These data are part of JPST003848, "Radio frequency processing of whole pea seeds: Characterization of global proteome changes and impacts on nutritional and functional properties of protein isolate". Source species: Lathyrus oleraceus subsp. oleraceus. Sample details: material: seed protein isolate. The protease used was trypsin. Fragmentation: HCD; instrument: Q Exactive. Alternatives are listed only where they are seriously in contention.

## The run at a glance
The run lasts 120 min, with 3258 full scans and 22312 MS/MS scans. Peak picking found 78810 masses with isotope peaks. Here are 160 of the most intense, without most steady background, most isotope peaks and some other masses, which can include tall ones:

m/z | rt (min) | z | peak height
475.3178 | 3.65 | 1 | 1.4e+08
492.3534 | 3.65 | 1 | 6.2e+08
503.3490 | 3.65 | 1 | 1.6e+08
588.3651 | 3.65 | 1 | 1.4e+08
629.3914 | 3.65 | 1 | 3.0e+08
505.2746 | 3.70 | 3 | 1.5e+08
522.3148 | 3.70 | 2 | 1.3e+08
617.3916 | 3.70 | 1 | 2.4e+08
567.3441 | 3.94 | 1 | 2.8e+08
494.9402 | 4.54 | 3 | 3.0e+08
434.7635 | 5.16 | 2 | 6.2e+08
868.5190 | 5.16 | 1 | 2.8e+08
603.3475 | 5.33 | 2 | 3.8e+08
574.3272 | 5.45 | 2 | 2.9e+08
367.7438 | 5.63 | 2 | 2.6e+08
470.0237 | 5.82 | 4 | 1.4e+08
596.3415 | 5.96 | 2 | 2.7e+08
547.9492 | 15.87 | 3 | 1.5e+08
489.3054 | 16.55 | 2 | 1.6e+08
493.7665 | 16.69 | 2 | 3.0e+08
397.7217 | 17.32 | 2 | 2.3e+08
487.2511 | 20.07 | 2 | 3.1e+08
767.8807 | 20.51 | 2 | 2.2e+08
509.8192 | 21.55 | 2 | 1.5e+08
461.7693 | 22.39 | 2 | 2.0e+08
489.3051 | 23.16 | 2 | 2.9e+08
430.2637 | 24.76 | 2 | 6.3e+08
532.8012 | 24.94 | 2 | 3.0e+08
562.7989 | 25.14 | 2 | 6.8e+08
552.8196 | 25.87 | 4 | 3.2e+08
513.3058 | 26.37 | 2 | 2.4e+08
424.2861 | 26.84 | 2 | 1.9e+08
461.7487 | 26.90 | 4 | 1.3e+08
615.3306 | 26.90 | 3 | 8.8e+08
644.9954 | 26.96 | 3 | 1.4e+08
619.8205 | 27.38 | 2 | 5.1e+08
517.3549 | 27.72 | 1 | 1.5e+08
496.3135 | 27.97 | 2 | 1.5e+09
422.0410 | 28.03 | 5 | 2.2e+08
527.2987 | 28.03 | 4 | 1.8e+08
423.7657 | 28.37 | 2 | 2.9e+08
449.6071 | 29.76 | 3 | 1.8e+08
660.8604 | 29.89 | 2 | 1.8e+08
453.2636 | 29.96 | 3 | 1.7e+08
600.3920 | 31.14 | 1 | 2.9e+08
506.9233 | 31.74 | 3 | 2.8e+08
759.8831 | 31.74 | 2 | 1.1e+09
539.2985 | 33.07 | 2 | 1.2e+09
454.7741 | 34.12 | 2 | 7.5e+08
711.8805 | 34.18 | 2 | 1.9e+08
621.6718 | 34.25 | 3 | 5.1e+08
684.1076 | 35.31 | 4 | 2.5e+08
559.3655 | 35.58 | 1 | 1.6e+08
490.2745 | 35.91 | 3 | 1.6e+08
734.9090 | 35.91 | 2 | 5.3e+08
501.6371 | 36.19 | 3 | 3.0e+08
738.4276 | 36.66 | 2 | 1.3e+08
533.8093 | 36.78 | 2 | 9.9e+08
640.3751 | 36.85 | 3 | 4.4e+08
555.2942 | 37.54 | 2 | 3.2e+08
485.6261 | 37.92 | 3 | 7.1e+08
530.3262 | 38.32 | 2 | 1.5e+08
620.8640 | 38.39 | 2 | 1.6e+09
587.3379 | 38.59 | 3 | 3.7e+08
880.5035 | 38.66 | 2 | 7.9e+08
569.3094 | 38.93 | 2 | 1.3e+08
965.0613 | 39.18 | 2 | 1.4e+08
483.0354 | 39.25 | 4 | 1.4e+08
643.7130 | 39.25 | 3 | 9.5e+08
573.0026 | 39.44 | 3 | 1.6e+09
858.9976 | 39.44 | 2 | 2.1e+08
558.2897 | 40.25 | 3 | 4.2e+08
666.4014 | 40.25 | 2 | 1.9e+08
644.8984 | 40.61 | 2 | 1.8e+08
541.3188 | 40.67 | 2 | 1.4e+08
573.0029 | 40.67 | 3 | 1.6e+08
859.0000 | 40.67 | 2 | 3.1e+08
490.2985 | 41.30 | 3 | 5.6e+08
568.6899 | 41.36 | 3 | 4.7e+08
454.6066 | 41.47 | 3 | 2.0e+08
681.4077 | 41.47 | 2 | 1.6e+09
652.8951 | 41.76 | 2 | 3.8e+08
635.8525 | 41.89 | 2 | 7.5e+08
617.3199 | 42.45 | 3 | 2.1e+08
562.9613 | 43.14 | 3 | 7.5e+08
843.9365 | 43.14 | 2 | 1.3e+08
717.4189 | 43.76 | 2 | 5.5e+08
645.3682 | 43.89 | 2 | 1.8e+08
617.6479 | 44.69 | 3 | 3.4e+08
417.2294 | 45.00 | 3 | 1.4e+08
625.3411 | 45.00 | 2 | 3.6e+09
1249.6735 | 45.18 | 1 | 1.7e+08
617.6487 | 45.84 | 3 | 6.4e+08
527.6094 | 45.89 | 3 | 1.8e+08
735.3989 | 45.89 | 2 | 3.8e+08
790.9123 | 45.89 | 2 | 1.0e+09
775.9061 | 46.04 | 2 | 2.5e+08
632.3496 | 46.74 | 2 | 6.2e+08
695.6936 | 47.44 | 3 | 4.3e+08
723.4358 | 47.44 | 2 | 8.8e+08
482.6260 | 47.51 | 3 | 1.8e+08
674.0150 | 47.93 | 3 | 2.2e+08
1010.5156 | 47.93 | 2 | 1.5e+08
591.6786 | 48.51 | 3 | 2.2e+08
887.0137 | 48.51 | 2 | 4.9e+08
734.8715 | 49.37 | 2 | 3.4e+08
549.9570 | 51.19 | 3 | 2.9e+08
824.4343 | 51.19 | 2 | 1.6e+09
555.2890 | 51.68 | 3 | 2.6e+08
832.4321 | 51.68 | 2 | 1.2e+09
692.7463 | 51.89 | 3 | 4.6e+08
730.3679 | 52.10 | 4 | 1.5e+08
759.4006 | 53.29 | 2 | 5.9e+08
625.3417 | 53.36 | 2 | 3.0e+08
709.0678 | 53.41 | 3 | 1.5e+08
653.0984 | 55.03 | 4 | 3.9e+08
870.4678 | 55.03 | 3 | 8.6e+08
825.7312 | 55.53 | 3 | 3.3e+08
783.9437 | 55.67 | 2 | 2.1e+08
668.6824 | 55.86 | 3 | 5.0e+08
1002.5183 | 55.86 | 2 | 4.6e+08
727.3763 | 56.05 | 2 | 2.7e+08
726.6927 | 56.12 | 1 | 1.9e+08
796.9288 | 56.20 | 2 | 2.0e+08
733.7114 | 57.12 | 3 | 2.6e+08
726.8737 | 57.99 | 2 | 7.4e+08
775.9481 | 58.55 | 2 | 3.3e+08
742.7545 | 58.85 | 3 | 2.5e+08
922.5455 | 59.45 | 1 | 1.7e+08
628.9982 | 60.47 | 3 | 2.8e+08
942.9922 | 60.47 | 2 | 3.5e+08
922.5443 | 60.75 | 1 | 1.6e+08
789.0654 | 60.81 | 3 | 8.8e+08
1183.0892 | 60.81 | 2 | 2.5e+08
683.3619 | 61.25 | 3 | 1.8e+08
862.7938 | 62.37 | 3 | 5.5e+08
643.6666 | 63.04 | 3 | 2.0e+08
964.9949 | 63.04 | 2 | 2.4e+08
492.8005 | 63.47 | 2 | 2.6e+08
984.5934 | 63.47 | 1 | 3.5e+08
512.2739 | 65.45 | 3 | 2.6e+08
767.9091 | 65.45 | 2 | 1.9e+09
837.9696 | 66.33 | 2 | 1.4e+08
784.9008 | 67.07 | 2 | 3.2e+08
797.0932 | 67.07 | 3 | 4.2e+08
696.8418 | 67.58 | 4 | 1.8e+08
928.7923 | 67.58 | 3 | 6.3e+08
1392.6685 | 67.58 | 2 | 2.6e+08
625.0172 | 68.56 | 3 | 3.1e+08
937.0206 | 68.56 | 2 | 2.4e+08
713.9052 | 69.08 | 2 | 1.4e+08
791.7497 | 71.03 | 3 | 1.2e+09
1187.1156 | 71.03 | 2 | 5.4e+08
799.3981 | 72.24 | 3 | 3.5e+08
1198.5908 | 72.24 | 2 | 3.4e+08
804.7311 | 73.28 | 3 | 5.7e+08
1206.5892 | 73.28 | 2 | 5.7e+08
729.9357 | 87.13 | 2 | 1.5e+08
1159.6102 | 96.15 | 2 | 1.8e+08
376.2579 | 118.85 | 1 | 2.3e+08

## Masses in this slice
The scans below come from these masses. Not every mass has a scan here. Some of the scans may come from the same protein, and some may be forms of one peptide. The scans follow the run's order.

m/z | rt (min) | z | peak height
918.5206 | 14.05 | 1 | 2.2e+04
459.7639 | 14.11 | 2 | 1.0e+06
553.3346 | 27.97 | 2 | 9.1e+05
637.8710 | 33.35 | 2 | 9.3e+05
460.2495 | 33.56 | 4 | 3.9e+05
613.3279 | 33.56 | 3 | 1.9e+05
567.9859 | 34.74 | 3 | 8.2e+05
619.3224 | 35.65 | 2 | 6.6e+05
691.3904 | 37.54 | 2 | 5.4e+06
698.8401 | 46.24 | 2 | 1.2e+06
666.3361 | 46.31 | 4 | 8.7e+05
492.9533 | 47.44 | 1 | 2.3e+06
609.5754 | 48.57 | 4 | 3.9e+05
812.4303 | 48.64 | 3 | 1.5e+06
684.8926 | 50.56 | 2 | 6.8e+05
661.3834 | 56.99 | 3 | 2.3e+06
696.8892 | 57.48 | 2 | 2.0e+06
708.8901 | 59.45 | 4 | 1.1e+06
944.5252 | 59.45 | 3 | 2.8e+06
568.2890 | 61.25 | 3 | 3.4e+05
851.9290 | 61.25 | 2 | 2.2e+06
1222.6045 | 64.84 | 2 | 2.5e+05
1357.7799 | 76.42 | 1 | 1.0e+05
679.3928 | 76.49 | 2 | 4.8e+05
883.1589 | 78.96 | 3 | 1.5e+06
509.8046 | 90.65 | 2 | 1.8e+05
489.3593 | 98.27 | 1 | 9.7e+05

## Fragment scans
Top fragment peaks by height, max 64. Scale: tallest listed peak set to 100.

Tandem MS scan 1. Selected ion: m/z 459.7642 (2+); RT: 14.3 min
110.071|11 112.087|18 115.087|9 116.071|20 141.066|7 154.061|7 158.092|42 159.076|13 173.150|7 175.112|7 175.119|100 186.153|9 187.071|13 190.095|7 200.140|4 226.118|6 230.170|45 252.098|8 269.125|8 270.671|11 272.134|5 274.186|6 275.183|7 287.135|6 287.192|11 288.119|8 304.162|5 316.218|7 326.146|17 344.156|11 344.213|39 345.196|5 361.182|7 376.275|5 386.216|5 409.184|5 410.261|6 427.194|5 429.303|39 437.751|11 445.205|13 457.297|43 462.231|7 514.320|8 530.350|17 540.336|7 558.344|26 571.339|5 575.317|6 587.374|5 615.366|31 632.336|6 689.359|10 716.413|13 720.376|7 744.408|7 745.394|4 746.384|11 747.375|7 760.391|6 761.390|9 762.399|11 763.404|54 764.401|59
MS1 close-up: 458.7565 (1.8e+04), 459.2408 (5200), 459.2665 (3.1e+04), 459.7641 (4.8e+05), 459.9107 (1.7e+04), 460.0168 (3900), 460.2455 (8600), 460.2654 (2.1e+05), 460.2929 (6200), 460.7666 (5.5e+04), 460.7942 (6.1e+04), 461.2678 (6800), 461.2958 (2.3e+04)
First choice: [+229.1629]-GGLTGER [99%]
Source protein: ATP synthase subunit alpha, mitochondrial (ATPA, P05493)
Fragment matches: 175.119 (y1 +R), 304.162 (y2 +E), 361.182 (y3 +G), 462.231 (y4 +T), 575.317 (y5 +L), 632.336 (y6 +G), 287.192 (b1 +[+229.1629]-G), 344.213 (b2 +G), 457.297 (b3 +L), 558.344 (b4 +T), 615.366 (b5 +G), 744.408 (b6 +E), 158.092 (y1-NH3), 287.135 (y2-NH3), 344.156 (y3-NH3), 445.205 (y4-NH3), 540.336 (b4-H2O), 316.218 (a2), 429.303 (a3), 530.350 (a4), 587.374 (a5), 716.413 (a6), 141.066 (int. TG-H2O), 159.076 (int. TG), 187.071 (int. GE), 288.119 (int. TGE), 112.087 (imm. R-NH3), 230.170 (tag ion)

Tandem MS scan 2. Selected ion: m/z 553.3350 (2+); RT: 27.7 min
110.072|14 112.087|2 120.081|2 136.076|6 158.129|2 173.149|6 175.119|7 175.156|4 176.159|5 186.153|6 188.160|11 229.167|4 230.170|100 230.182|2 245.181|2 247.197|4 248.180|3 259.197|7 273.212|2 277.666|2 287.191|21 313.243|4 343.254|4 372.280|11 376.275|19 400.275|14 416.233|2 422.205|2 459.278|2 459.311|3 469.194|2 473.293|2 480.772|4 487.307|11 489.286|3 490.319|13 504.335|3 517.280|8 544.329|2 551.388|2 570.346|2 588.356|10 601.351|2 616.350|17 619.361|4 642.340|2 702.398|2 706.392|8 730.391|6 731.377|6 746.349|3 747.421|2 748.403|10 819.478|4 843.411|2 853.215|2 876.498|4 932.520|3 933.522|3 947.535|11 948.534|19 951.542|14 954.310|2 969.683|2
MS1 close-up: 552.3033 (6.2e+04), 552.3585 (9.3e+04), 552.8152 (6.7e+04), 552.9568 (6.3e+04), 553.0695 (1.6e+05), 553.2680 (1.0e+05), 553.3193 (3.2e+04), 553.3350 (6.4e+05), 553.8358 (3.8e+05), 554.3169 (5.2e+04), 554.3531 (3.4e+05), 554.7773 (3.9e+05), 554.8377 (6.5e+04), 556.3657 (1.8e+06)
First choice: [+229.1629]-GISGGEK[+229.1629] [99%]
Source protein: ABC transporter G member 34 (KIW84_064813, A0A9D4WBA5)
Fragment matches: 376.275 (y1 +K[+229.1629]), 619.361 (y4 +GGE), 706.392 (y5 +S), 819.478 (y6 +I), 287.191 (b1 +[+229.1629]-G), 400.275 (b2 +I), 487.307 (b3 +S), 544.329 (b4 +G), 601.351 (b5 +G), 730.391 (b6 +E), 259.197 (a1), 372.280 (a2), 459.311 (a3), 702.398 (a6), 230.170 (tag ion)

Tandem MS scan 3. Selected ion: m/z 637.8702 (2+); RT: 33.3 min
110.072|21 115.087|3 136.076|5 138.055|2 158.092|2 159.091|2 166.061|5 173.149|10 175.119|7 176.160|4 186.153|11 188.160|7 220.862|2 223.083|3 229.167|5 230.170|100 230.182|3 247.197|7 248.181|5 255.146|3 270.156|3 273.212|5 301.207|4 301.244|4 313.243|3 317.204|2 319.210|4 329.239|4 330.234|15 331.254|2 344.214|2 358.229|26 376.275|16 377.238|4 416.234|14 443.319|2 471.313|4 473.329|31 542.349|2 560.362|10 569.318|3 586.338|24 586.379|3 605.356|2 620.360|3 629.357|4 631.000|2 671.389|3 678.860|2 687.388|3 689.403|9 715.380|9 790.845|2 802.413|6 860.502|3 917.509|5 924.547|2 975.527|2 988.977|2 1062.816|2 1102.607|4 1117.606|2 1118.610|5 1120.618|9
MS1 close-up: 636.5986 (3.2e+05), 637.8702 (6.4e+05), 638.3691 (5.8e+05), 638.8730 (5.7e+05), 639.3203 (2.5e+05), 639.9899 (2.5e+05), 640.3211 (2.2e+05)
First choice: [+229.1629]-QLDESPK[+229.1629] [99%]
Source protein: Eukaryotic translation initiation factor isoform 4G-1 (KIW84_040287, A0A9D4X4U4)
Fragment matches: 376.275 (y1 +K[+229.1629]), 473.329 (y2 +P), 560.362 (y3 +S), 689.403 (y4 +E), 917.509 (y6 +LD), 358.229 (b1 +[+229.1629]-Q), 471.313 (b2 +L), 586.338 (b3 +D), 715.380 (b4 +E), 802.413 (b5 +S), 542.349 (y3-H2O), 671.389 (y4-H2O), 569.318 (b3-NH3), 330.234 (a1), 443.319 (a2), 687.388 (a4), 629.357 (precursor-NH3++), 230.170 (tag ion)

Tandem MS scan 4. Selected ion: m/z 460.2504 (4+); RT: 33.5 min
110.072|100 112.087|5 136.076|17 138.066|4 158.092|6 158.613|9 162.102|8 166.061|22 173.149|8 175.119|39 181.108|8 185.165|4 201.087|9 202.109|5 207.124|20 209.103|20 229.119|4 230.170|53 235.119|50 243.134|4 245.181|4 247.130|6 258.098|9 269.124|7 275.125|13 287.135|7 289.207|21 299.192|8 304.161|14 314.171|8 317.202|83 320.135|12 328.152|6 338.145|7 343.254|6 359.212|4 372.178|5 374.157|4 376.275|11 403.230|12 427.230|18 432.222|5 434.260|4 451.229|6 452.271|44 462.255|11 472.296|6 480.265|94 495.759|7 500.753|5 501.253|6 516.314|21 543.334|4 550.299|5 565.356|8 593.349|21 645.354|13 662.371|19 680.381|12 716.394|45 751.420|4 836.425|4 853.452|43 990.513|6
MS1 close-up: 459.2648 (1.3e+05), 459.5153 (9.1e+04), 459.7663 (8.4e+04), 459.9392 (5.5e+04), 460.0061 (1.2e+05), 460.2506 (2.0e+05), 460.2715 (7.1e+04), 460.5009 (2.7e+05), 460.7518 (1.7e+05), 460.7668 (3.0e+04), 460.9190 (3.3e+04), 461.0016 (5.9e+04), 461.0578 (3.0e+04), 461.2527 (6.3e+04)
First choice: [+229.1629]-SYLSAPHHAELVER [99%]
Source protein: Peptide chain release factor 1 (KIW84_041984, A0A9D5AQ11)
Fragment matches: 175.119 (y1 +R), 304.161 (y2 +E), 403.230 (y3 +V), 516.314 (y4 +L), 645.354 (y5 +E), 716.394 (y6 +A), 853.452 (y7 +H), 427.230 (y7++), 990.513 (y8 +H), 495.759 (y8++), 317.202 (b1 +[+229.1629]-S), 480.265 (b2 +Y), 593.349 (b3 +L), 680.381 (b4 +S), 751.420 (b5 +A), 158.092 (y1-NH3), 287.135 (y2-NH3), 836.425 (y7-NH3), 462.255 (b2-H2O), 662.371 (b4-H2O), 289.207 (a1), 452.271 (a2), 565.356 (a3), 181.108 (int. HA-CO), 201.087 (int. AE), 207.124 (int. PH-CO), 209.103 (int. HA), 229.119 (int. VE), 235.119 (int. PH), 243.134 (int. EL), 247.130 (int. HH-CO), 275.125 (int. HH), 314.171 (int. AEL), 320.135 (int. HAE-H2O), 338.145 (int. HAE), 372.178 (int. PHH), 451.229 (int. HAEL), 110.072 (imm. H), 112.087 (imm. R-NH3), 136.076 (imm. Y), 230.170 (tag ion)

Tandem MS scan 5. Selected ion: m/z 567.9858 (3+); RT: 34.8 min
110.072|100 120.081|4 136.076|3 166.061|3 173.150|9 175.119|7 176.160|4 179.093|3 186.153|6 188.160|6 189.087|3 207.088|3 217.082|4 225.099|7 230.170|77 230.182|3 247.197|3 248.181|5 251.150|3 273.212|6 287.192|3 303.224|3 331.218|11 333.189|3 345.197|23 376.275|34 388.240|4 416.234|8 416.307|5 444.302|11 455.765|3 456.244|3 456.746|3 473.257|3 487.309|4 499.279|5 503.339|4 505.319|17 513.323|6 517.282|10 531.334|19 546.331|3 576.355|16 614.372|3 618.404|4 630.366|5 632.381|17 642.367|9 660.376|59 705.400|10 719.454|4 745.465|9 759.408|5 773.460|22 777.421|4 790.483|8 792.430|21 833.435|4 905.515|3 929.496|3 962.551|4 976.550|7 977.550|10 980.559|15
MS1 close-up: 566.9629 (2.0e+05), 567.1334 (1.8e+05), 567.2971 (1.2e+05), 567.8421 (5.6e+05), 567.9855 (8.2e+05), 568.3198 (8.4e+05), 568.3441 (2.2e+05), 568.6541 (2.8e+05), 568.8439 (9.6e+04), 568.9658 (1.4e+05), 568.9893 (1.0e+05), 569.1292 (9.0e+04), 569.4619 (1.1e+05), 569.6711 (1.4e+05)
First choice: [+229.1629]-TISEIHSEAEK[+229.1629] [99%]
Source protein: Eukaryotic translation initiation factor isoform 4G-1 (KIW84_040287, A0A9D4X4U4)
Fragment matches: 376.275 (y1 +K[+229.1629]), 505.319 (y2 +E), 576.355 (y3 +A), 705.400 (y4 +E), 792.430 (y5 +S), 929.496 (y6 +H), 331.218 (b1 +[+229.1629]-T), 444.302 (b2 +I), 531.334 (b3 +S), 660.376 (b4 +E), 773.460 (b5 +I), 455.765 (b6++ +H), 499.279 (b7++ +S), 487.309 (y2-H2O), 456.244 (y6-H2O++), 513.323 (b3-H2O), 642.367 (b4-H2O), 303.224 (a1), 416.307 (a2), 503.339 (a3), 632.381 (a4), 745.465 (a5), 189.087 (int. SE-CO), 207.088 (int. HS-H2O), 217.082 (int. SE), 225.099 (int. HS), 251.150 (int. IH), 110.072 (imm. H), 230.170 (tag ion), 456.746 (y6-H2O++ 13C)

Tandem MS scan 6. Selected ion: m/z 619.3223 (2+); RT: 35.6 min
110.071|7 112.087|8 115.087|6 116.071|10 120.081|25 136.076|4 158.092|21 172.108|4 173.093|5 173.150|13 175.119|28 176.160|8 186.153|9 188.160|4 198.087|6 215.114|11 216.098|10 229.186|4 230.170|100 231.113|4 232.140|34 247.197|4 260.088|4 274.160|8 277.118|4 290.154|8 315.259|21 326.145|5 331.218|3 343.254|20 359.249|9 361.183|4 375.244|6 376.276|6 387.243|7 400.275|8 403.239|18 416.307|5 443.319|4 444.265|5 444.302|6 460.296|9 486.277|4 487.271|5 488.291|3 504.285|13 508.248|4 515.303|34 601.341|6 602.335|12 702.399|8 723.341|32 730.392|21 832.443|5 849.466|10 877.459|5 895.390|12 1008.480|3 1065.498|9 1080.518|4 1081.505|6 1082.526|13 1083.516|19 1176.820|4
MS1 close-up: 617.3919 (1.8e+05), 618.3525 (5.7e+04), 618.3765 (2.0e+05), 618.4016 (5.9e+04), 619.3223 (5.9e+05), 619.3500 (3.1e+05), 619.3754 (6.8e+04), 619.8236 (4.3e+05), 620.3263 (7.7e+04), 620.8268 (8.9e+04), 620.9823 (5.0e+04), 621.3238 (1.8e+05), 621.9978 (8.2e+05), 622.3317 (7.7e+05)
First choice: [+229.1629]-IGDSQFEGR [99%]
Source protein: Eukaryotic translation initiation factor isoform 4G-1 (KIW84_040287, A0A9D4X4U4)
Fragment matches: 175.119 (y1 +R), 232.140 (y2 +G), 361.183 (y3 +E), 508.248 (y4 +F), 723.341 (y6 +SQ), 895.390 (y8 +GD), 343.254 (b1 +[+229.1629]-I), 400.275 (b2 +G), 515.303 (b3 +D), 602.335 (b4 +S), 730.392 (b5 +Q), 877.459 (b6 +F), 158.092 (y1-NH3), 215.114 (y2-NH3), 315.259 (a1), 702.399 (a5), 849.466 (a6), 198.087 (int. SQ-H2O), 216.098 (int. SQ), 260.088 (int. GDS), 277.118 (int. FE), 112.087 (imm. R-NH3), 120.081 (imm. F), 230.170 (tag ion)

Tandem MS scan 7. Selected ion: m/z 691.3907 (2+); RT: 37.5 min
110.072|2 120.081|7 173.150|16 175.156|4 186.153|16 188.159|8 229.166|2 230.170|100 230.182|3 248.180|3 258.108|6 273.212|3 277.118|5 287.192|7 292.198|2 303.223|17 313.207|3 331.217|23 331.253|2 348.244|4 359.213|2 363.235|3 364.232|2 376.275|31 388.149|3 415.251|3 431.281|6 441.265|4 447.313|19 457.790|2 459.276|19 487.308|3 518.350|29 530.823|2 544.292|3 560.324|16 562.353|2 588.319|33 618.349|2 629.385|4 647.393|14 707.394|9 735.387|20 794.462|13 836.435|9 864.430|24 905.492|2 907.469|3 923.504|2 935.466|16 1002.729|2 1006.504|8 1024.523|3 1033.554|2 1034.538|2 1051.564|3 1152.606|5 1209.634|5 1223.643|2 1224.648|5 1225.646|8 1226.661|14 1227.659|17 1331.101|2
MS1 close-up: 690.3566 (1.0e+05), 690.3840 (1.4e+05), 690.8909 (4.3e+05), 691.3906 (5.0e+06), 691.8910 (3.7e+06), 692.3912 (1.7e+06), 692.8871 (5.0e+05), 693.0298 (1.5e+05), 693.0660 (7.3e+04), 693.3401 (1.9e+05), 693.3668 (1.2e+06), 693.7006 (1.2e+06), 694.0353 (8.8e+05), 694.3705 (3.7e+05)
First choice: [+229.1629]-TQEFEAAK[+229.1629] [99%]
Source protein: 60S ribosomal protein L7-4 (KIW84_076895, A0A9D4VZF6)
Fragment matches: 376.275 (y1 +K[+229.1629]), 447.313 (y2 +A), 518.350 (y3 +A), 647.393 (y4 +E), 794.462 (y5 +F), 923.504 (y6 +E), 1051.564 (y7 +Q), 331.217 (b1 +[+229.1629]-T), 459.276 (b2 +Q), 588.319 (b3 +E), 735.387 (b4 +F), 864.430 (b5 +E), 935.466 (b6 +A), 1006.504 (b7 +A), 629.385 (y4-H2O), 905.492 (y6-H2O), 1033.554 (y7-H2O), 1034.538 (y7-NH3), 441.265 (b2-H2O), 303.223 (a1), 431.281 (a2), 560.324 (a3), 707.394 (a4), 836.435 (a5), 907.469 (a6), 258.108 (int. QE), 277.118 (int. EF), 120.081 (imm. F), 230.170 (tag ion)

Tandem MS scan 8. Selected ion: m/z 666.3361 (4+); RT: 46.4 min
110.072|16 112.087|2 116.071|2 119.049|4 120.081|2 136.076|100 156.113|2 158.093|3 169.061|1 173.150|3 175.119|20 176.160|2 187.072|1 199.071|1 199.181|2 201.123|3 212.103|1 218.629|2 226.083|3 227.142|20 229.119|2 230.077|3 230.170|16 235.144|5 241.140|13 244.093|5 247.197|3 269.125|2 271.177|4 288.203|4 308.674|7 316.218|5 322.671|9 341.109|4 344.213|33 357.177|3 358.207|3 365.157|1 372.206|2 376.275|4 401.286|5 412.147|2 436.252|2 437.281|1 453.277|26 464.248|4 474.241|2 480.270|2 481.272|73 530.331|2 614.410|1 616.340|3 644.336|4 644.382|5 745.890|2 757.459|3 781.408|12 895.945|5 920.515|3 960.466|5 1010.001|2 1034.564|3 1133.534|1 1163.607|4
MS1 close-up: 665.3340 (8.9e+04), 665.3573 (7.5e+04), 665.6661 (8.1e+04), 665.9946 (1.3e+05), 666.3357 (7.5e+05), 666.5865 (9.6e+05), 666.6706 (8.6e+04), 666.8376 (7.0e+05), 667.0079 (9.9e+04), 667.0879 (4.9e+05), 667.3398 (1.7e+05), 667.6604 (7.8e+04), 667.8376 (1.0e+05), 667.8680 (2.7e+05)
First choice: [+229.1629]-NHYVEGGDAGNRENYINELIR [99%]
Source protein: 60S ribosomal protein L7-4 (KIW84_076895, A0A9D4VZF6)
Fragment matches: 175.119 (y1 +R), 288.203 (y2 +I), 401.286 (y3 +L), 530.331 (y4 +E), 757.459 (y6 +IN), 920.515 (y7 +Y), 1034.564 (y8 +N), 1163.607 (y9 +E), 745.890 (y12++ +GNR), 781.408 (y13++ +A), 895.945 (y16++ +GGD), 960.466 (y17++ +E), 1010.001 (y18++ +V), 344.213 (b1 +[+229.1629]-N), 481.272 (b2 +H), 241.140 (b2++), 644.336 (b3 +Y), 322.671 (b3++), 372.206 (b4++ +V), 158.093 (y1-NH3), 271.177 (y2-NH3), 464.248 (b2-NH3), 316.218 (a1), 453.277 (a2), 616.340 (a3), 169.061 (int. EG-H2O), 187.072 (int. EG), 201.123 (int. VE-CO), 226.083 (int. EN-H2O), 229.119 (int. VE), 230.077 (int. GGD), 244.093 (int. EN), 357.177 (int. INE), 110.072 (imm. H), 112.087 (imm. R-NH3), 136.076 (imm. Y), 230.170 (tag ion)

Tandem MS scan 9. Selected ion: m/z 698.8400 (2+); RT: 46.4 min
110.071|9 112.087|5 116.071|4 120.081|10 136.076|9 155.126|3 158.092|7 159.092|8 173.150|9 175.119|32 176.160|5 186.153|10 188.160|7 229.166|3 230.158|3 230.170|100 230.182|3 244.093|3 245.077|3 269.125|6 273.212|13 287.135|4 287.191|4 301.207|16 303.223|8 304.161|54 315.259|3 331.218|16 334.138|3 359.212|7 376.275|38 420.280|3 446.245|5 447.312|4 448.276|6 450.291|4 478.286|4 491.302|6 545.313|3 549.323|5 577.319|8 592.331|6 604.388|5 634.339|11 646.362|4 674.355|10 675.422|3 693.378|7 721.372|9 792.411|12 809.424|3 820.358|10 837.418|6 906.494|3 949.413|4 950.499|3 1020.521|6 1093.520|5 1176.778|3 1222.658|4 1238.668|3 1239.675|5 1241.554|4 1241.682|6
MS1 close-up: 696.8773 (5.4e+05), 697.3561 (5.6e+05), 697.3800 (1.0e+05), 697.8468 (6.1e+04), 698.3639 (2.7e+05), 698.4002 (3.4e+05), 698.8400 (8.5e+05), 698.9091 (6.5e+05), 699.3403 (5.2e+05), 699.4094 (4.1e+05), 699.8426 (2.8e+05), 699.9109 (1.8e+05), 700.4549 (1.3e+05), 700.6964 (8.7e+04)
First choice: [+229.1629]-AFEGWGTDER [99%]
Source protein: Annexin (KIW84_044884, A0A9D4XMD3)
Fragment matches: 175.119 (y1 +R), 304.161 (y2 +E), 820.358 (y7), 301.207 (b1 +[+229.1629]-A), 448.276 (b2 +F), 577.319 (b3 +E), 634.339 (b4 +G), 1093.520 (b8), 158.092 (y1-NH3), 287.135 (y2-NH3), 273.212 (a1), 420.280 (a2), 549.323 (a3), 334.138 (int. FEG), 112.087 (imm. R-NH3), 120.081 (imm. F), 159.092 (imm. W), 230.170 (tag ion)
Likely interfering peptide: [+229.1629]-TFNEALDK[+229.1629]/2 at m/z 698.40, with 376.275 (y1), 478.286 (b2), 491.302 (y2), 592.331 (b3), 604.388 (y3), 675.422 (y4), 721.372 (b4), 792.411 (b5), 1020.521 (b7)

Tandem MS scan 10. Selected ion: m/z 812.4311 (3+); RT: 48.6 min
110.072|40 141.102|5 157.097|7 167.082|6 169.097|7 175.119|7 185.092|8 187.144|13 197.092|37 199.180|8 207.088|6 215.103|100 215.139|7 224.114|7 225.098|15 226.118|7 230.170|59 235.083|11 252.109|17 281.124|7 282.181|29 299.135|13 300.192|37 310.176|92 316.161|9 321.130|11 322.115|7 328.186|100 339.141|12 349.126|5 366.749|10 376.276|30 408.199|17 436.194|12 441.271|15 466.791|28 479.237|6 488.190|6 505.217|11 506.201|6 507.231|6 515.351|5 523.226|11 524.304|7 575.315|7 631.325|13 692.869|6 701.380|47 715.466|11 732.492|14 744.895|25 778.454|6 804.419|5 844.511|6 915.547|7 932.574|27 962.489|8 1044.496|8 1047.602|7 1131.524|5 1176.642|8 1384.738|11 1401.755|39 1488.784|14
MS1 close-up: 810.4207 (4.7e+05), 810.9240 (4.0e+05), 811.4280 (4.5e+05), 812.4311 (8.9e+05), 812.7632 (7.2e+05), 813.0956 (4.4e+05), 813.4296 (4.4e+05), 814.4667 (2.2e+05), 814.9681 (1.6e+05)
First choice: [+42.0106]-ATLIAPSNHSPQEDAESLRK[+229.1629] [99%]
Source protein: Annexin (KIW84_044884, A0A9D4XMD3)
Fragment matches: 376.276 (y1 +K[+229.1629]), 732.492 (y4 +SLR), 366.749 (y4++), 932.574 (y6 +AE), 466.791 (y6++), 1047.602 (y7 +D), 524.304 (y7++), 1176.642 (y8 +E), 1401.755 (y10 +PQ), 701.380 (y10++), 1488.784 (y11 +S), 744.895 (y11++), 962.489 (y15++), 215.103 (b2 +[+42.0106]-AT), 328.186 (b3 +L), 441.271 (b4 +I), 515.351 (y2-NH3), 715.466 (y4-NH3), 844.511 (y5-NH3), 915.547 (y6-NH3), 1384.738 (y10-NH3), 692.869 (y10-NH3++), 804.419 (y12-H2O++), 197.092 (b2-H2O), 310.176 (b3-H2O), 300.192 (a3), 141.102 (int. AP-CO), 157.097 (int. PS-CO), 167.082 (int. PS-H2O), 169.097 (int. AP), 185.092 (int. PS), 187.144 (int. TL-CO), 207.088 (int. HS-H2O), 215.139 (int. TL), 224.114 (int. NH-CO), 225.098 (int. HS), 226.118 (int. PQ), 252.109 (int. NH), 281.124 (int. PSN-H2O), 282.181 (int. IAP), 299.135 (int. PSN), 321.130 (int. SNH-H2O), 339.141 (int. SNH), 436.194 (int. PSNH), 523.226 (int. PSNHS), 110.072 (imm. H), 230.170 (tag ion)

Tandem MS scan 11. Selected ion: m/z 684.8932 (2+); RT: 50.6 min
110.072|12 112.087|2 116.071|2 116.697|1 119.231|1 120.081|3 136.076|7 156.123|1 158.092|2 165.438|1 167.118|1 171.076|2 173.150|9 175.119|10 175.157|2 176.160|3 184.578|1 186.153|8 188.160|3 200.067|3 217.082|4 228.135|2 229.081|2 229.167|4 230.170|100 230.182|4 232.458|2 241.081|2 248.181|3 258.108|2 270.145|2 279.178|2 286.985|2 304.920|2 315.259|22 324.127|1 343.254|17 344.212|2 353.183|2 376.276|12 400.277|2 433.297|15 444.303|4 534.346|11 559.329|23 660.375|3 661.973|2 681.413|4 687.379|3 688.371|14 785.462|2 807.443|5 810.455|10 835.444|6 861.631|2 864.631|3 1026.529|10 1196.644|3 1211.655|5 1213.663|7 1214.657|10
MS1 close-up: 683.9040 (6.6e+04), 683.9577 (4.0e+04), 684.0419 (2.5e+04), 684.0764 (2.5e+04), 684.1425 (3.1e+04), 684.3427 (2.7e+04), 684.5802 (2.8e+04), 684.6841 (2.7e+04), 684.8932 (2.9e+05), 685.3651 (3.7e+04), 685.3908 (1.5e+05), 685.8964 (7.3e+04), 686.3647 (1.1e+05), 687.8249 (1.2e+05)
First choice: [+229.1629]-ITDEFTGK[+229.1629] [99%]
Source protein: ATP synthase subunit beta (KIW84_065960, A0A9D4WEE2)
Fragment matches: 376.276 (y1 +K[+229.1629]), 433.297 (y2 +G), 534.346 (y3 +T), 681.413 (y4 +F), 810.455 (y5 +E), 1026.529 (y7 +TD), 343.254 (b1 +[+229.1629]-I), 444.303 (b2 +T), 559.329 (b3 +D), 688.371 (b4 +E), 835.444 (b5 +F), 315.259 (a1), 660.375 (a4), 807.443 (a5), 120.081 (imm. F), 230.170 (tag ion)

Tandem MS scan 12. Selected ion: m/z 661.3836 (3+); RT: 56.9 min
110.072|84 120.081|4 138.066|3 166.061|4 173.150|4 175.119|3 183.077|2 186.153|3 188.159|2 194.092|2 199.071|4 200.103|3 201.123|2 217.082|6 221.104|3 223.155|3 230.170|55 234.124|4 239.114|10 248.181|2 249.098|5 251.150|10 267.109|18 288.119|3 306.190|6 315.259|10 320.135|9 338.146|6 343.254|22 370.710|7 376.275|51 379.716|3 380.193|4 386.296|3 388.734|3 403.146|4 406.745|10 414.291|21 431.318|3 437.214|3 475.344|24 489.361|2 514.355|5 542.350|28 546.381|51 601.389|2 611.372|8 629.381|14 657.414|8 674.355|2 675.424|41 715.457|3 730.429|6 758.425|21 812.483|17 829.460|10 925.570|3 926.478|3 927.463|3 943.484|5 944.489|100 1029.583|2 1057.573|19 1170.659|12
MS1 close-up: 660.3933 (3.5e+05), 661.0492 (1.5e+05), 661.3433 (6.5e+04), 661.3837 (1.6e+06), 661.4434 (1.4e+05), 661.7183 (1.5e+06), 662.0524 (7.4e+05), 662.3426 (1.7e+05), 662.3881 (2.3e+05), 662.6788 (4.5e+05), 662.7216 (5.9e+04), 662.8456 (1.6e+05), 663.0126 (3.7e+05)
First choice: [+229.1629]-LAQSEADILHEAVK[+229.1629] [99%]
Source protein: Annexin (KIW84_044884, A0A9D4XMD3)
Fragment matches: 376.275 (y1 +K[+229.1629]), 475.344 (y2 +V), 546.381 (y3 +A), 675.424 (y4 +E), 812.483 (y5 +H), 406.745 (y5++), 925.570 (y6 +L), 343.254 (b1 +[+229.1629]-L), 414.291 (b2 +A), 542.350 (b3 +Q), 629.381 (b4 +S), 758.425 (b5 +E), 829.460 (b6 +A), 944.489 (b7 +D), 1057.573 (b8 +I), 1170.659 (b9 +L), 657.414 (y4-H2O), 611.372 (b4-H2O), 926.478 (b7-H2O), 927.463 (b7-NH3), 315.259 (a1), 386.296 (a2), 514.355 (a3), 601.389 (a4), 730.429 (a5), 1029.583 (a8), 199.071 (int. SE-H2O), 200.103 (int. AQ), 217.082 (int. SE), 223.155 (int. LH-CO), 239.114 (int. HE-CO), 249.098 (int. HE-H2O), 251.150 (int. LH), 267.109 (int. HE), 288.119 (int. SEA), 320.135 (int. HEA-H2O), 338.146 (int. HEA), 380.193 (int. LHE), 403.146 (int. SEAD), 437.214 (int. HEAV), 110.072 (imm. H), 230.170 (tag ion)

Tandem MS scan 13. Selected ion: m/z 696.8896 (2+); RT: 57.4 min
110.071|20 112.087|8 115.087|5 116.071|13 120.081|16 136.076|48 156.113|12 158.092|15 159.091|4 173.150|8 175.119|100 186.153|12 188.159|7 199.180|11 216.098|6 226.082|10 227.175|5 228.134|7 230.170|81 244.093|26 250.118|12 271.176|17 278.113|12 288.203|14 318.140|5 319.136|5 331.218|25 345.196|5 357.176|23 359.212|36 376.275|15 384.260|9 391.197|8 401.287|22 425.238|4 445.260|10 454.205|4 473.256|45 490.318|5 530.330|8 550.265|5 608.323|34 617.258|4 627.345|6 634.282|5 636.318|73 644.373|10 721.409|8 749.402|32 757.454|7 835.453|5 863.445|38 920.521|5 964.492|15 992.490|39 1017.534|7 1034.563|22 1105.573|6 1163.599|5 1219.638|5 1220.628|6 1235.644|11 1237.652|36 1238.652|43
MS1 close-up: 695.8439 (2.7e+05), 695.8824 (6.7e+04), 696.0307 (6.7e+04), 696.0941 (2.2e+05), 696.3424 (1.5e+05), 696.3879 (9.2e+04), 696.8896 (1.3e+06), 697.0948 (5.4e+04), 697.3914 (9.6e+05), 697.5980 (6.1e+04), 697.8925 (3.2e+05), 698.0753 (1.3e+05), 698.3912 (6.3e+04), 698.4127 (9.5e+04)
Relative to scan 8, the neutral mass is about 1269.55 Da lighter. Recurring here: scan 8's y1, y2, y3, y4, y6, y7 and y8.
First choice: [+229.1629]-ENYINELIR [99%]
Source protein: 60S ribosomal protein L7-4 (KIW84_076895, A0A9D4VZF6)
Fragment matches: 175.119 (y1 +R), 288.203 (y2 +I), 401.287 (y3 +L), 530.330 (y4 +E), 644.373 (y5 +N), 757.454 (y6 +I), 920.521 (y7 +Y), 1034.563 (y8 +N), 359.212 (b1 +[+229.1629]-E), 473.256 (b2 +N), 636.318 (b3 +Y), 749.402 (b4 +I), 863.445 (b5 +N), 992.490 (b6 +E), 1105.573 (b7 +L), 158.092 (y1-NH3), 271.176 (y2-NH3), 384.260 (y3-NH3), 627.345 (y5-NH3), 1017.534 (y8-NH3), 331.218 (a1), 445.260 (a2), 608.323 (a3), 721.409 (a4), 835.453 (a5), 964.492 (a6), 199.180 (int. LI-CO), 216.098 (int. NE-CO), 226.082 (int. NE-H2O), 227.175 (int. LI), 228.134 (int. IN), 244.093 (int. NE), 250.118 (int. NY-CO), 278.113 (int. NY), 357.176 (int. INE), 391.197 (int. NYI), 112.087 (imm. R-NH3), 136.076 (imm. Y), 230.170 (tag ion)

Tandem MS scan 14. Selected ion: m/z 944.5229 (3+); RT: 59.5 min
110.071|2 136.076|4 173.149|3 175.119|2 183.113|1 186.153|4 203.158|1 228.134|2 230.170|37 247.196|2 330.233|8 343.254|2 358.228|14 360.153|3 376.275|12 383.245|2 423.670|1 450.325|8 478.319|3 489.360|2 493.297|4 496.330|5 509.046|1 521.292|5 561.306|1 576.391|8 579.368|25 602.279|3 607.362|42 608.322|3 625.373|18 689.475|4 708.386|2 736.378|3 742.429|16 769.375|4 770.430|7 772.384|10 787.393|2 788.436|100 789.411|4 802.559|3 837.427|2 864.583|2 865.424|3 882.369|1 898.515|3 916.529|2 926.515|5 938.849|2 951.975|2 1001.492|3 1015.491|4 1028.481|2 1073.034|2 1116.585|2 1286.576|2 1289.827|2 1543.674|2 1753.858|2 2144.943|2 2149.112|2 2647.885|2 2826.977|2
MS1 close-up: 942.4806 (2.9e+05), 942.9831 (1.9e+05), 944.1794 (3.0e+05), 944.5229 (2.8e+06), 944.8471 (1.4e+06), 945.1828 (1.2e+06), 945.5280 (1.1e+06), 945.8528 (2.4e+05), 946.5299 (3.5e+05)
First choice: [+229.1629]-QYSQEYEEQEK[+229.1629]ELISLK[+229.1629] [90%]
Source protein: 60S ribosomal protein L7-4 (KIW84_076895, A0A9D4VZF6)
Fragment matches: 376.275 (y1 +K[+229.1629]), 489.360 (y2 +L), 576.391 (y3 +S), 689.475 (y4 +I), 802.559 (y5 +L), 358.228 (b1 +[+229.1629]-Q), 521.292 (b2 +Y), 608.322 (b3 +S), 736.378 (b4 +Q), 865.424 (b5 +E), 1028.481 (b6 +Y), 1286.576 (b8 +EE), 1543.674 (b10 +QE), 1015.491 (b12++ +K[+229.1629]E), 330.233 (a1), 493.297 (a2), 708.386 (a4), 837.427 (a5), 136.076 (imm. Y), 230.170 (tag ion)

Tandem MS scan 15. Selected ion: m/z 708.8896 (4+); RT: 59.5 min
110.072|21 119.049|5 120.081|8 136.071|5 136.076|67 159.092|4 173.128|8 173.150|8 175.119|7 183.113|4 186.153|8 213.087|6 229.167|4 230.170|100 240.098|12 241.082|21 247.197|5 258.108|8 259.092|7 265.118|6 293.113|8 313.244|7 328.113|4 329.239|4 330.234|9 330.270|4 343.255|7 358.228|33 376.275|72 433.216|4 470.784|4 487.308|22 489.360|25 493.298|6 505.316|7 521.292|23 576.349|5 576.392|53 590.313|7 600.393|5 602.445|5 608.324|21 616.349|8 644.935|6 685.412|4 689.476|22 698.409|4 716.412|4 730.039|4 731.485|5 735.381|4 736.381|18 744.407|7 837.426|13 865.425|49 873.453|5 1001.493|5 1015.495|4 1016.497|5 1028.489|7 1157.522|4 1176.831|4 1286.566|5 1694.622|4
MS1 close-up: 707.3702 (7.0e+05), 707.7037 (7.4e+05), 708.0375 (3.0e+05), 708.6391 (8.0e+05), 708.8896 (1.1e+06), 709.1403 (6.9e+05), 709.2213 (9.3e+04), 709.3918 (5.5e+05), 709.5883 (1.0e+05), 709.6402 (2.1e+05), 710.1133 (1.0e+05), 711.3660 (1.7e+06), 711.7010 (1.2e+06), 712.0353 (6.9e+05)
First choice: [+229.1629]-QYSQEYEEQEK[+229.1629]ELISLK[+229.1629] as its M+1 isotope [99%]
Source protein: 60S ribosomal protein L7-4 (KIW84_076895, A0A9D4VZF6)
Fragment matches: 376.275 (y1 +K[+229.1629]), 489.360 (y2 +L), 576.392 (y3 +S), 689.476 (y4 +I), 644.935 (y7++ +K[+229.1629]EL), 358.228 (b1 +[+229.1629]-Q), 521.292 (b2 +Y), 608.324 (b3 +S), 736.381 (b4 +Q), 865.425 (b5 +E), 1028.489 (b6 +Y), 1157.522 (b7 +E), 1286.566 (b8 +E), 1015.495 (b12++), 590.313 (b3-H2O), 330.234 (a1), 493.298 (a2), 837.426 (a5), 240.098 (int. QE-H2O), 241.082 (int. EE-H2O), 258.108 (int. QE), 259.092 (int. EE), 265.118 (int. EY-CO), 293.113 (int. EY), 487.308 (int. EK[+229.1629]), 600.393 (int. K[+229.1629]EL), 616.349 (int. EK[+229.1629]E), 744.407 (int. EQEK[+229.1629]), 136.076 (imm. Y), 230.170 (tag ion)

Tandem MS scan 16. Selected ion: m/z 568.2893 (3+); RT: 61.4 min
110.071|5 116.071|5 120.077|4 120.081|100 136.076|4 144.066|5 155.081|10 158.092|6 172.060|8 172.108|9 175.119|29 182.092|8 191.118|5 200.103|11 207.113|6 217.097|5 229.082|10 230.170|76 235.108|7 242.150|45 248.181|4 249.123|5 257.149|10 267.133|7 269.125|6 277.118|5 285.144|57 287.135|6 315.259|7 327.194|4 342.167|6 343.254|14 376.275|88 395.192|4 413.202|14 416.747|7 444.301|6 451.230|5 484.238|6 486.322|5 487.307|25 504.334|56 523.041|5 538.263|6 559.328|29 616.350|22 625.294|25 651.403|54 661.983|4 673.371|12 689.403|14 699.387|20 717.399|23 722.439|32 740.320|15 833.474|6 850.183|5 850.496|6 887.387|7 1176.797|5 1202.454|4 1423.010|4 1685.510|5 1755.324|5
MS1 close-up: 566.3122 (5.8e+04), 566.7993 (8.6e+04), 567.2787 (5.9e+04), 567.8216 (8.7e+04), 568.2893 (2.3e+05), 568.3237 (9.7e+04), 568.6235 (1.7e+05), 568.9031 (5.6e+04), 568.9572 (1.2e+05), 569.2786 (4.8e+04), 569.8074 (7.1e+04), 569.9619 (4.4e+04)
First choice: [+229.1629]-LTDGTVFDSSFER [99%]
Source protein: peptidylprolyl isomerase (KIW84_046115, A0A9D4XL02)
Fragment matches: 175.119 (y1 +R), 451.230 (y3 +FE), 538.263 (y4 +S), 625.294 (y5 +S), 740.320 (y6 +D), 887.387 (y7 +F), 343.254 (b1 +[+229.1629]-L), 444.301 (b2 +T), 559.328 (b3 +D), 616.350 (b4 +G), 717.399 (b5 +T), 158.092 (y1-NH3), 287.135 (y2-NH3), 699.387 (b5-H2O), 315.259 (a1), 689.403 (a5), 120.081 (imm. F), 230.170 (tag ion)

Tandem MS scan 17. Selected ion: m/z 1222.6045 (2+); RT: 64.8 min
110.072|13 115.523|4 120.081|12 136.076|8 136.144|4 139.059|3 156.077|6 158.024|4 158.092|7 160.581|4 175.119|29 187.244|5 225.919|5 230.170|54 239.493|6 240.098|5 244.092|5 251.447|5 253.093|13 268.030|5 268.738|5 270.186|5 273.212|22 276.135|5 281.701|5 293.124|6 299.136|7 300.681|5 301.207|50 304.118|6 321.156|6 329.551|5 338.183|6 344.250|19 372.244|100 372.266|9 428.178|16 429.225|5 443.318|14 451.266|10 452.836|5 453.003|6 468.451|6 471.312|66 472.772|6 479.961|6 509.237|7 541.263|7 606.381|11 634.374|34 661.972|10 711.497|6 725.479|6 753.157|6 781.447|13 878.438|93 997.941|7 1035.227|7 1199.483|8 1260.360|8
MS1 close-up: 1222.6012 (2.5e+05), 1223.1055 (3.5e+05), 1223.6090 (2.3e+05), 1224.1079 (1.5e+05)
First choice: [+229.1629]-AAVYFQQAVDEDPSNELYR [99%]
Source protein: Mitochondrial import receptor subunit tom20 (KIW84_012257, A0A9D5GWG0)
Fragment matches: 175.119 (y1 +R), 338.183 (y2 +Y), 451.266 (y3 +L), 878.438 (y7), 301.207 (b1 +[+229.1629]-A), 372.244 (b2 +A), 471.312 (b3 +V), 634.374 (b4 +Y), 781.447 (b5 +F), 158.092 (y1-NH3), 321.156 (y2-NH3), 273.212 (a1), 344.250 (a2), 443.318 (a3), 606.381 (a4), 244.092 (int. NE), 276.135 (int. FQ), 299.136 (int. PSN), 428.178 (int. PSNE), 541.263 (int. PSNEL), 120.081 (imm. F), 136.076 (imm. Y), 230.170 (tag ion)

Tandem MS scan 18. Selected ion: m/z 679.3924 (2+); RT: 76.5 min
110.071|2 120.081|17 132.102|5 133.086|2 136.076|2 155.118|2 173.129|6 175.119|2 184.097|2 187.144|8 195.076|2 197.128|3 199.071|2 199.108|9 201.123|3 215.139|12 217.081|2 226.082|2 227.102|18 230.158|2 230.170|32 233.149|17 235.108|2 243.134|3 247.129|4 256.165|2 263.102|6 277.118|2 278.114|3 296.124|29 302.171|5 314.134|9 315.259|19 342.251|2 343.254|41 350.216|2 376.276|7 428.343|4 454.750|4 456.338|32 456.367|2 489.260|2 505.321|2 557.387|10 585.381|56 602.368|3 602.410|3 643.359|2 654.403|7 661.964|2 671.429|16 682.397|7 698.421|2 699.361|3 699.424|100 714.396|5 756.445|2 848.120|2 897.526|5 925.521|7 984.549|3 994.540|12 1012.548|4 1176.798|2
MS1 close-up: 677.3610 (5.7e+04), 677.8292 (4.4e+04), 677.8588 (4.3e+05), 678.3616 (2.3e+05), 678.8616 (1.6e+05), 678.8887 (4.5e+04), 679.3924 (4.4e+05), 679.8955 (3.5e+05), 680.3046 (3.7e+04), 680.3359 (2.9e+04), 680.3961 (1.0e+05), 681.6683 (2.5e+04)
First choice: [+229.1629]-IIENPESLTL [99%]
Source protein: Dihydrolipoamide acetyltransferase component of pyruvate dehydrogenase complex (KIW84_066128, A0A9D4WGX6)
Fragment matches: 132.102 (y1 +L), 233.149 (y2 +T), 343.254 (b1 +[+229.1629]-I), 456.338 (b2 +I), 585.381 (b3 +E), 699.424 (b4 +N), 925.521 (b6 +PE), 1012.548 (b7 +S), 215.139 (y2-H2O), 682.397 (b4-NH3), 994.540 (b7-H2O), 315.259 (a1), 428.343 (a2), 557.387 (a3), 671.429 (a4), 897.526 (a6), 984.549 (a7), 173.129 (int. SL-CO), 199.071 (int. ES-H2O), 199.108 (int. PE-CO), 201.123 (int. SL), 217.081 (int. ES), 227.102 (int. PE), 243.134 (int. IE), 296.124 (int. PES-H2O), 302.171 (int. SLT), 314.134 (int. PES), 230.170 (tag ion)

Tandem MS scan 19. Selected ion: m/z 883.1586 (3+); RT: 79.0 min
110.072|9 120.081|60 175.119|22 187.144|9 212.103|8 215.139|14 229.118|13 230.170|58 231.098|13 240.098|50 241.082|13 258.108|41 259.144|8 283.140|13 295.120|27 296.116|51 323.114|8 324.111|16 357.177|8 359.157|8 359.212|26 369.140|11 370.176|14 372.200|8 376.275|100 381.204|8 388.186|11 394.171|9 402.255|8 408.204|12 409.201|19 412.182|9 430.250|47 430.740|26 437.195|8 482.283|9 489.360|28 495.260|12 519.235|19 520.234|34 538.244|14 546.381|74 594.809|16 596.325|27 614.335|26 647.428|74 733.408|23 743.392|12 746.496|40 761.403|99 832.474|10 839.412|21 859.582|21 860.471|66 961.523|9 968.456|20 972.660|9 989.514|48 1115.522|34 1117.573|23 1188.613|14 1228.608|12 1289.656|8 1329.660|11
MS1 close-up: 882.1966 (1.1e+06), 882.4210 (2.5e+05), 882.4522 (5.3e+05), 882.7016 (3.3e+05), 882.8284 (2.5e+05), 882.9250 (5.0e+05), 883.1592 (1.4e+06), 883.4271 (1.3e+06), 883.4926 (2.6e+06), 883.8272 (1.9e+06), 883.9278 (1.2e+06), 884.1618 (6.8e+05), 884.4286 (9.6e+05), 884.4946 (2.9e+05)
First choice: [+229.1629]-EAPSFVEQATEQEILVTGIK[+229.1629] [99%]
Source protein: ATP synthase subunit beta (KIW84_065960, A0A9D4WEE2)
Fragment matches: 376.275 (y1 +K[+229.1629]), 489.360 (y2 +I), 546.381 (y3 +G), 647.428 (y4 +T), 746.496 (y5 +V), 859.582 (y6 +L), 972.660 (y7 +I), 359.212 (b1 +[+229.1629]-E), 430.250 (b2 +A), 614.335 (b4 +PS), 761.403 (b5 +F), 860.471 (b6 +V), 989.514 (b7 +E), 1117.573 (b8 +Q), 1188.613 (b9 +A), 1289.656 (b10 +T), 596.325 (b4-H2O), 743.392 (b5-H2O), 402.255 (a2), 733.408 (a5), 832.474 (a6), 961.523 (a7), 229.118 (int. VE), 231.098 (int. TE), 240.098 (int. EQ-H2O), 258.108 (int. EQ), 357.177 (int. VEQ), 359.157 (int. TEQ), 120.081 (imm. F), 230.170 (tag ion)

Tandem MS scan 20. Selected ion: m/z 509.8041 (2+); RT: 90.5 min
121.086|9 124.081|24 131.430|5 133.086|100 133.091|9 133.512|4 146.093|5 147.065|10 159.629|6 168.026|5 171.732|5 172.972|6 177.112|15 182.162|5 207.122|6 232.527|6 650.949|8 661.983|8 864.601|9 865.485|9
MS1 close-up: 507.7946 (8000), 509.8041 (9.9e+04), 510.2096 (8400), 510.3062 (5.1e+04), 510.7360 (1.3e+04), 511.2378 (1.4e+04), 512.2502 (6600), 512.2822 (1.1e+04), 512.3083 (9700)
First choice: no confident match

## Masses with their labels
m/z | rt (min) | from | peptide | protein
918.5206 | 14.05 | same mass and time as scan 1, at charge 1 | [+229.1629]-GGLTGER | ATPA
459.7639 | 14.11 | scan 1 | [+229.1629]-GGLTGER | ATPA
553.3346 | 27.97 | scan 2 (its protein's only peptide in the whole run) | [+229.1629]-GISGGEK[+229.1629] | ABC transporter G member 34 (A0A9D4WBA5) (rests on one peptide)
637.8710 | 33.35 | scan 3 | [+229.1629]-QLDESPK[+229.1629] | Eukaryotic translation initiation factor isoform 4G-1 (A0A9D4X4U4)
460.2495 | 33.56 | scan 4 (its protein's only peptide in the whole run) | [+229.1629]-SYLSAPHHAELVER | Peptide chain release factor 1 (A0A9D5AQ11) (rests on one peptide)
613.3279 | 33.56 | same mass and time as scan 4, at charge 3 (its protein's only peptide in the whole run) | [+229.1629]-SYLSAPHHAELVER | Peptide chain release factor 1 (A0A9D5AQ11) (rests on one peptide)
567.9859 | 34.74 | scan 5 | [+229.1629]-TISEIHSEAEK[+229.1629] | Eukaryotic translation initiation factor isoform 4G-1 (A0A9D4X4U4)
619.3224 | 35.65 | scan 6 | [+229.1629]-IGDSQFEGR | Eukaryotic translation initiation factor isoform 4G-1 (A0A9D4X4U4)
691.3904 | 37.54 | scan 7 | [+229.1629]-TQEFEAAK[+229.1629] | 60S ribosomal protein L7-4 (A0A9D4VZF6)
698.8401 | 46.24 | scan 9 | [+229.1629]-AFEGWGTDER | Annexin (A0A9D4XMD3)
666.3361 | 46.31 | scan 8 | [+229.1629]-NHYVEGGDAGNRENYINELIR | 60S ribosomal protein L7-4 (A0A9D4VZF6)
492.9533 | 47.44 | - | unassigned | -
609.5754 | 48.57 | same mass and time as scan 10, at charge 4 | [+42.0106]-ATLIAPSNHSPQEDAESLRK[+229.1629] | Annexin (A0A9D4XMD3)
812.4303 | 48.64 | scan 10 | [+42.0106]-ATLIAPSNHSPQEDAESLRK[+229.1629] | Annexin (A0A9D4XMD3)
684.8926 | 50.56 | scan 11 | [+229.1629]-ITDEFTGK[+229.1629] | ATP synthase subunit beta (A0A9D4WEE2)
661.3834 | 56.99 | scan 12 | [+229.1629]-LAQSEADILHEAVK[+229.1629] | Annexin (A0A9D4XMD3)
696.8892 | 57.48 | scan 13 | [+229.1629]-ENYINELIR | 60S ribosomal protein L7-4 (A0A9D4VZF6)
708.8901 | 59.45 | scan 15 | [+229.1629]-QYSQEYEEQEK[+229.1629]ELISLK[+229.1629] as its M+1 isotope | 60S ribosomal protein L7-4 (A0A9D4VZF6)
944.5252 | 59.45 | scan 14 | [+229.1629]-QYSQEYEEQEK[+229.1629]ELISLK[+229.1629] | 60S ribosomal protein L7-4 (A0A9D4VZF6)
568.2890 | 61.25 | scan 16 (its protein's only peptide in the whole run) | [+229.1629]-LTDGTVFDSSFER | peptidylprolyl isomerase (A0A9D4XL02) (rests on one peptide)
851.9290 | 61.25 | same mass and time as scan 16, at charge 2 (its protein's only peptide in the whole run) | [+229.1629]-LTDGTVFDSSFER | peptidylprolyl isomerase (A0A9D4XL02) (rests on one peptide)
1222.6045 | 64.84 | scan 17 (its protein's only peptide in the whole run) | [+229.1629]-AAVYFQQAVDEDPSNELYR | Mitochondrial import receptor subunit tom20 (A0A9D5GWG0) (rests on one peptide)
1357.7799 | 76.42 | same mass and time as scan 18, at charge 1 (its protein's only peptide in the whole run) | [+229.1629]-IIENPESLTL | Dihydrolipoamide acetyltransferase component of pyruvate dehydrogenase complex (A0A9D4WGX6) (rests on one peptide)
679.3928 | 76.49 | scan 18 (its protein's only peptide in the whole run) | [+229.1629]-IIENPESLTL | Dihydrolipoamide acetyltransferase component of pyruvate dehydrogenase complex (A0A9D4WGX6) (rests on one peptide)
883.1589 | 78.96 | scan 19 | [+229.1629]-EAPSFVEQATEQEILVTGIK[+229.1629] | ATP synthase subunit beta (A0A9D4WEE2)
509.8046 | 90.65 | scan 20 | unassigned | -
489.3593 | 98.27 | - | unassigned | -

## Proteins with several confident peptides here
- Scans 3, 5 and 6: 3 peptides of Eukaryotic translation initiation factor isoform 4G-1 (KIW84_040287, A0A9D4X4U4). These scans cover residues 61-69, 383-389 and 440-450 of its 772 residues.
- Scans 7, 8, 13, 14 and 15: 4 peptides of 60S ribosomal protein L7-4 (KIW84_076895, A0A9D4VZF6). These scans cover residues 28-35, 51-67 and 220-240 of its 243 residues.
- Scans 9, 10 and 12: 3 peptides of Annexin (KIW84_044884, A0A9D4XMD3). These scans cover residues 2-31 and 165-178 of its 313 residues.
- Scans 11 and 19: 2 peptides of ATP synthase subunit beta (KIW84_065960, A0A9D4WEE2). These scans cover residues 89-96 and 208-227 of its 573 residues.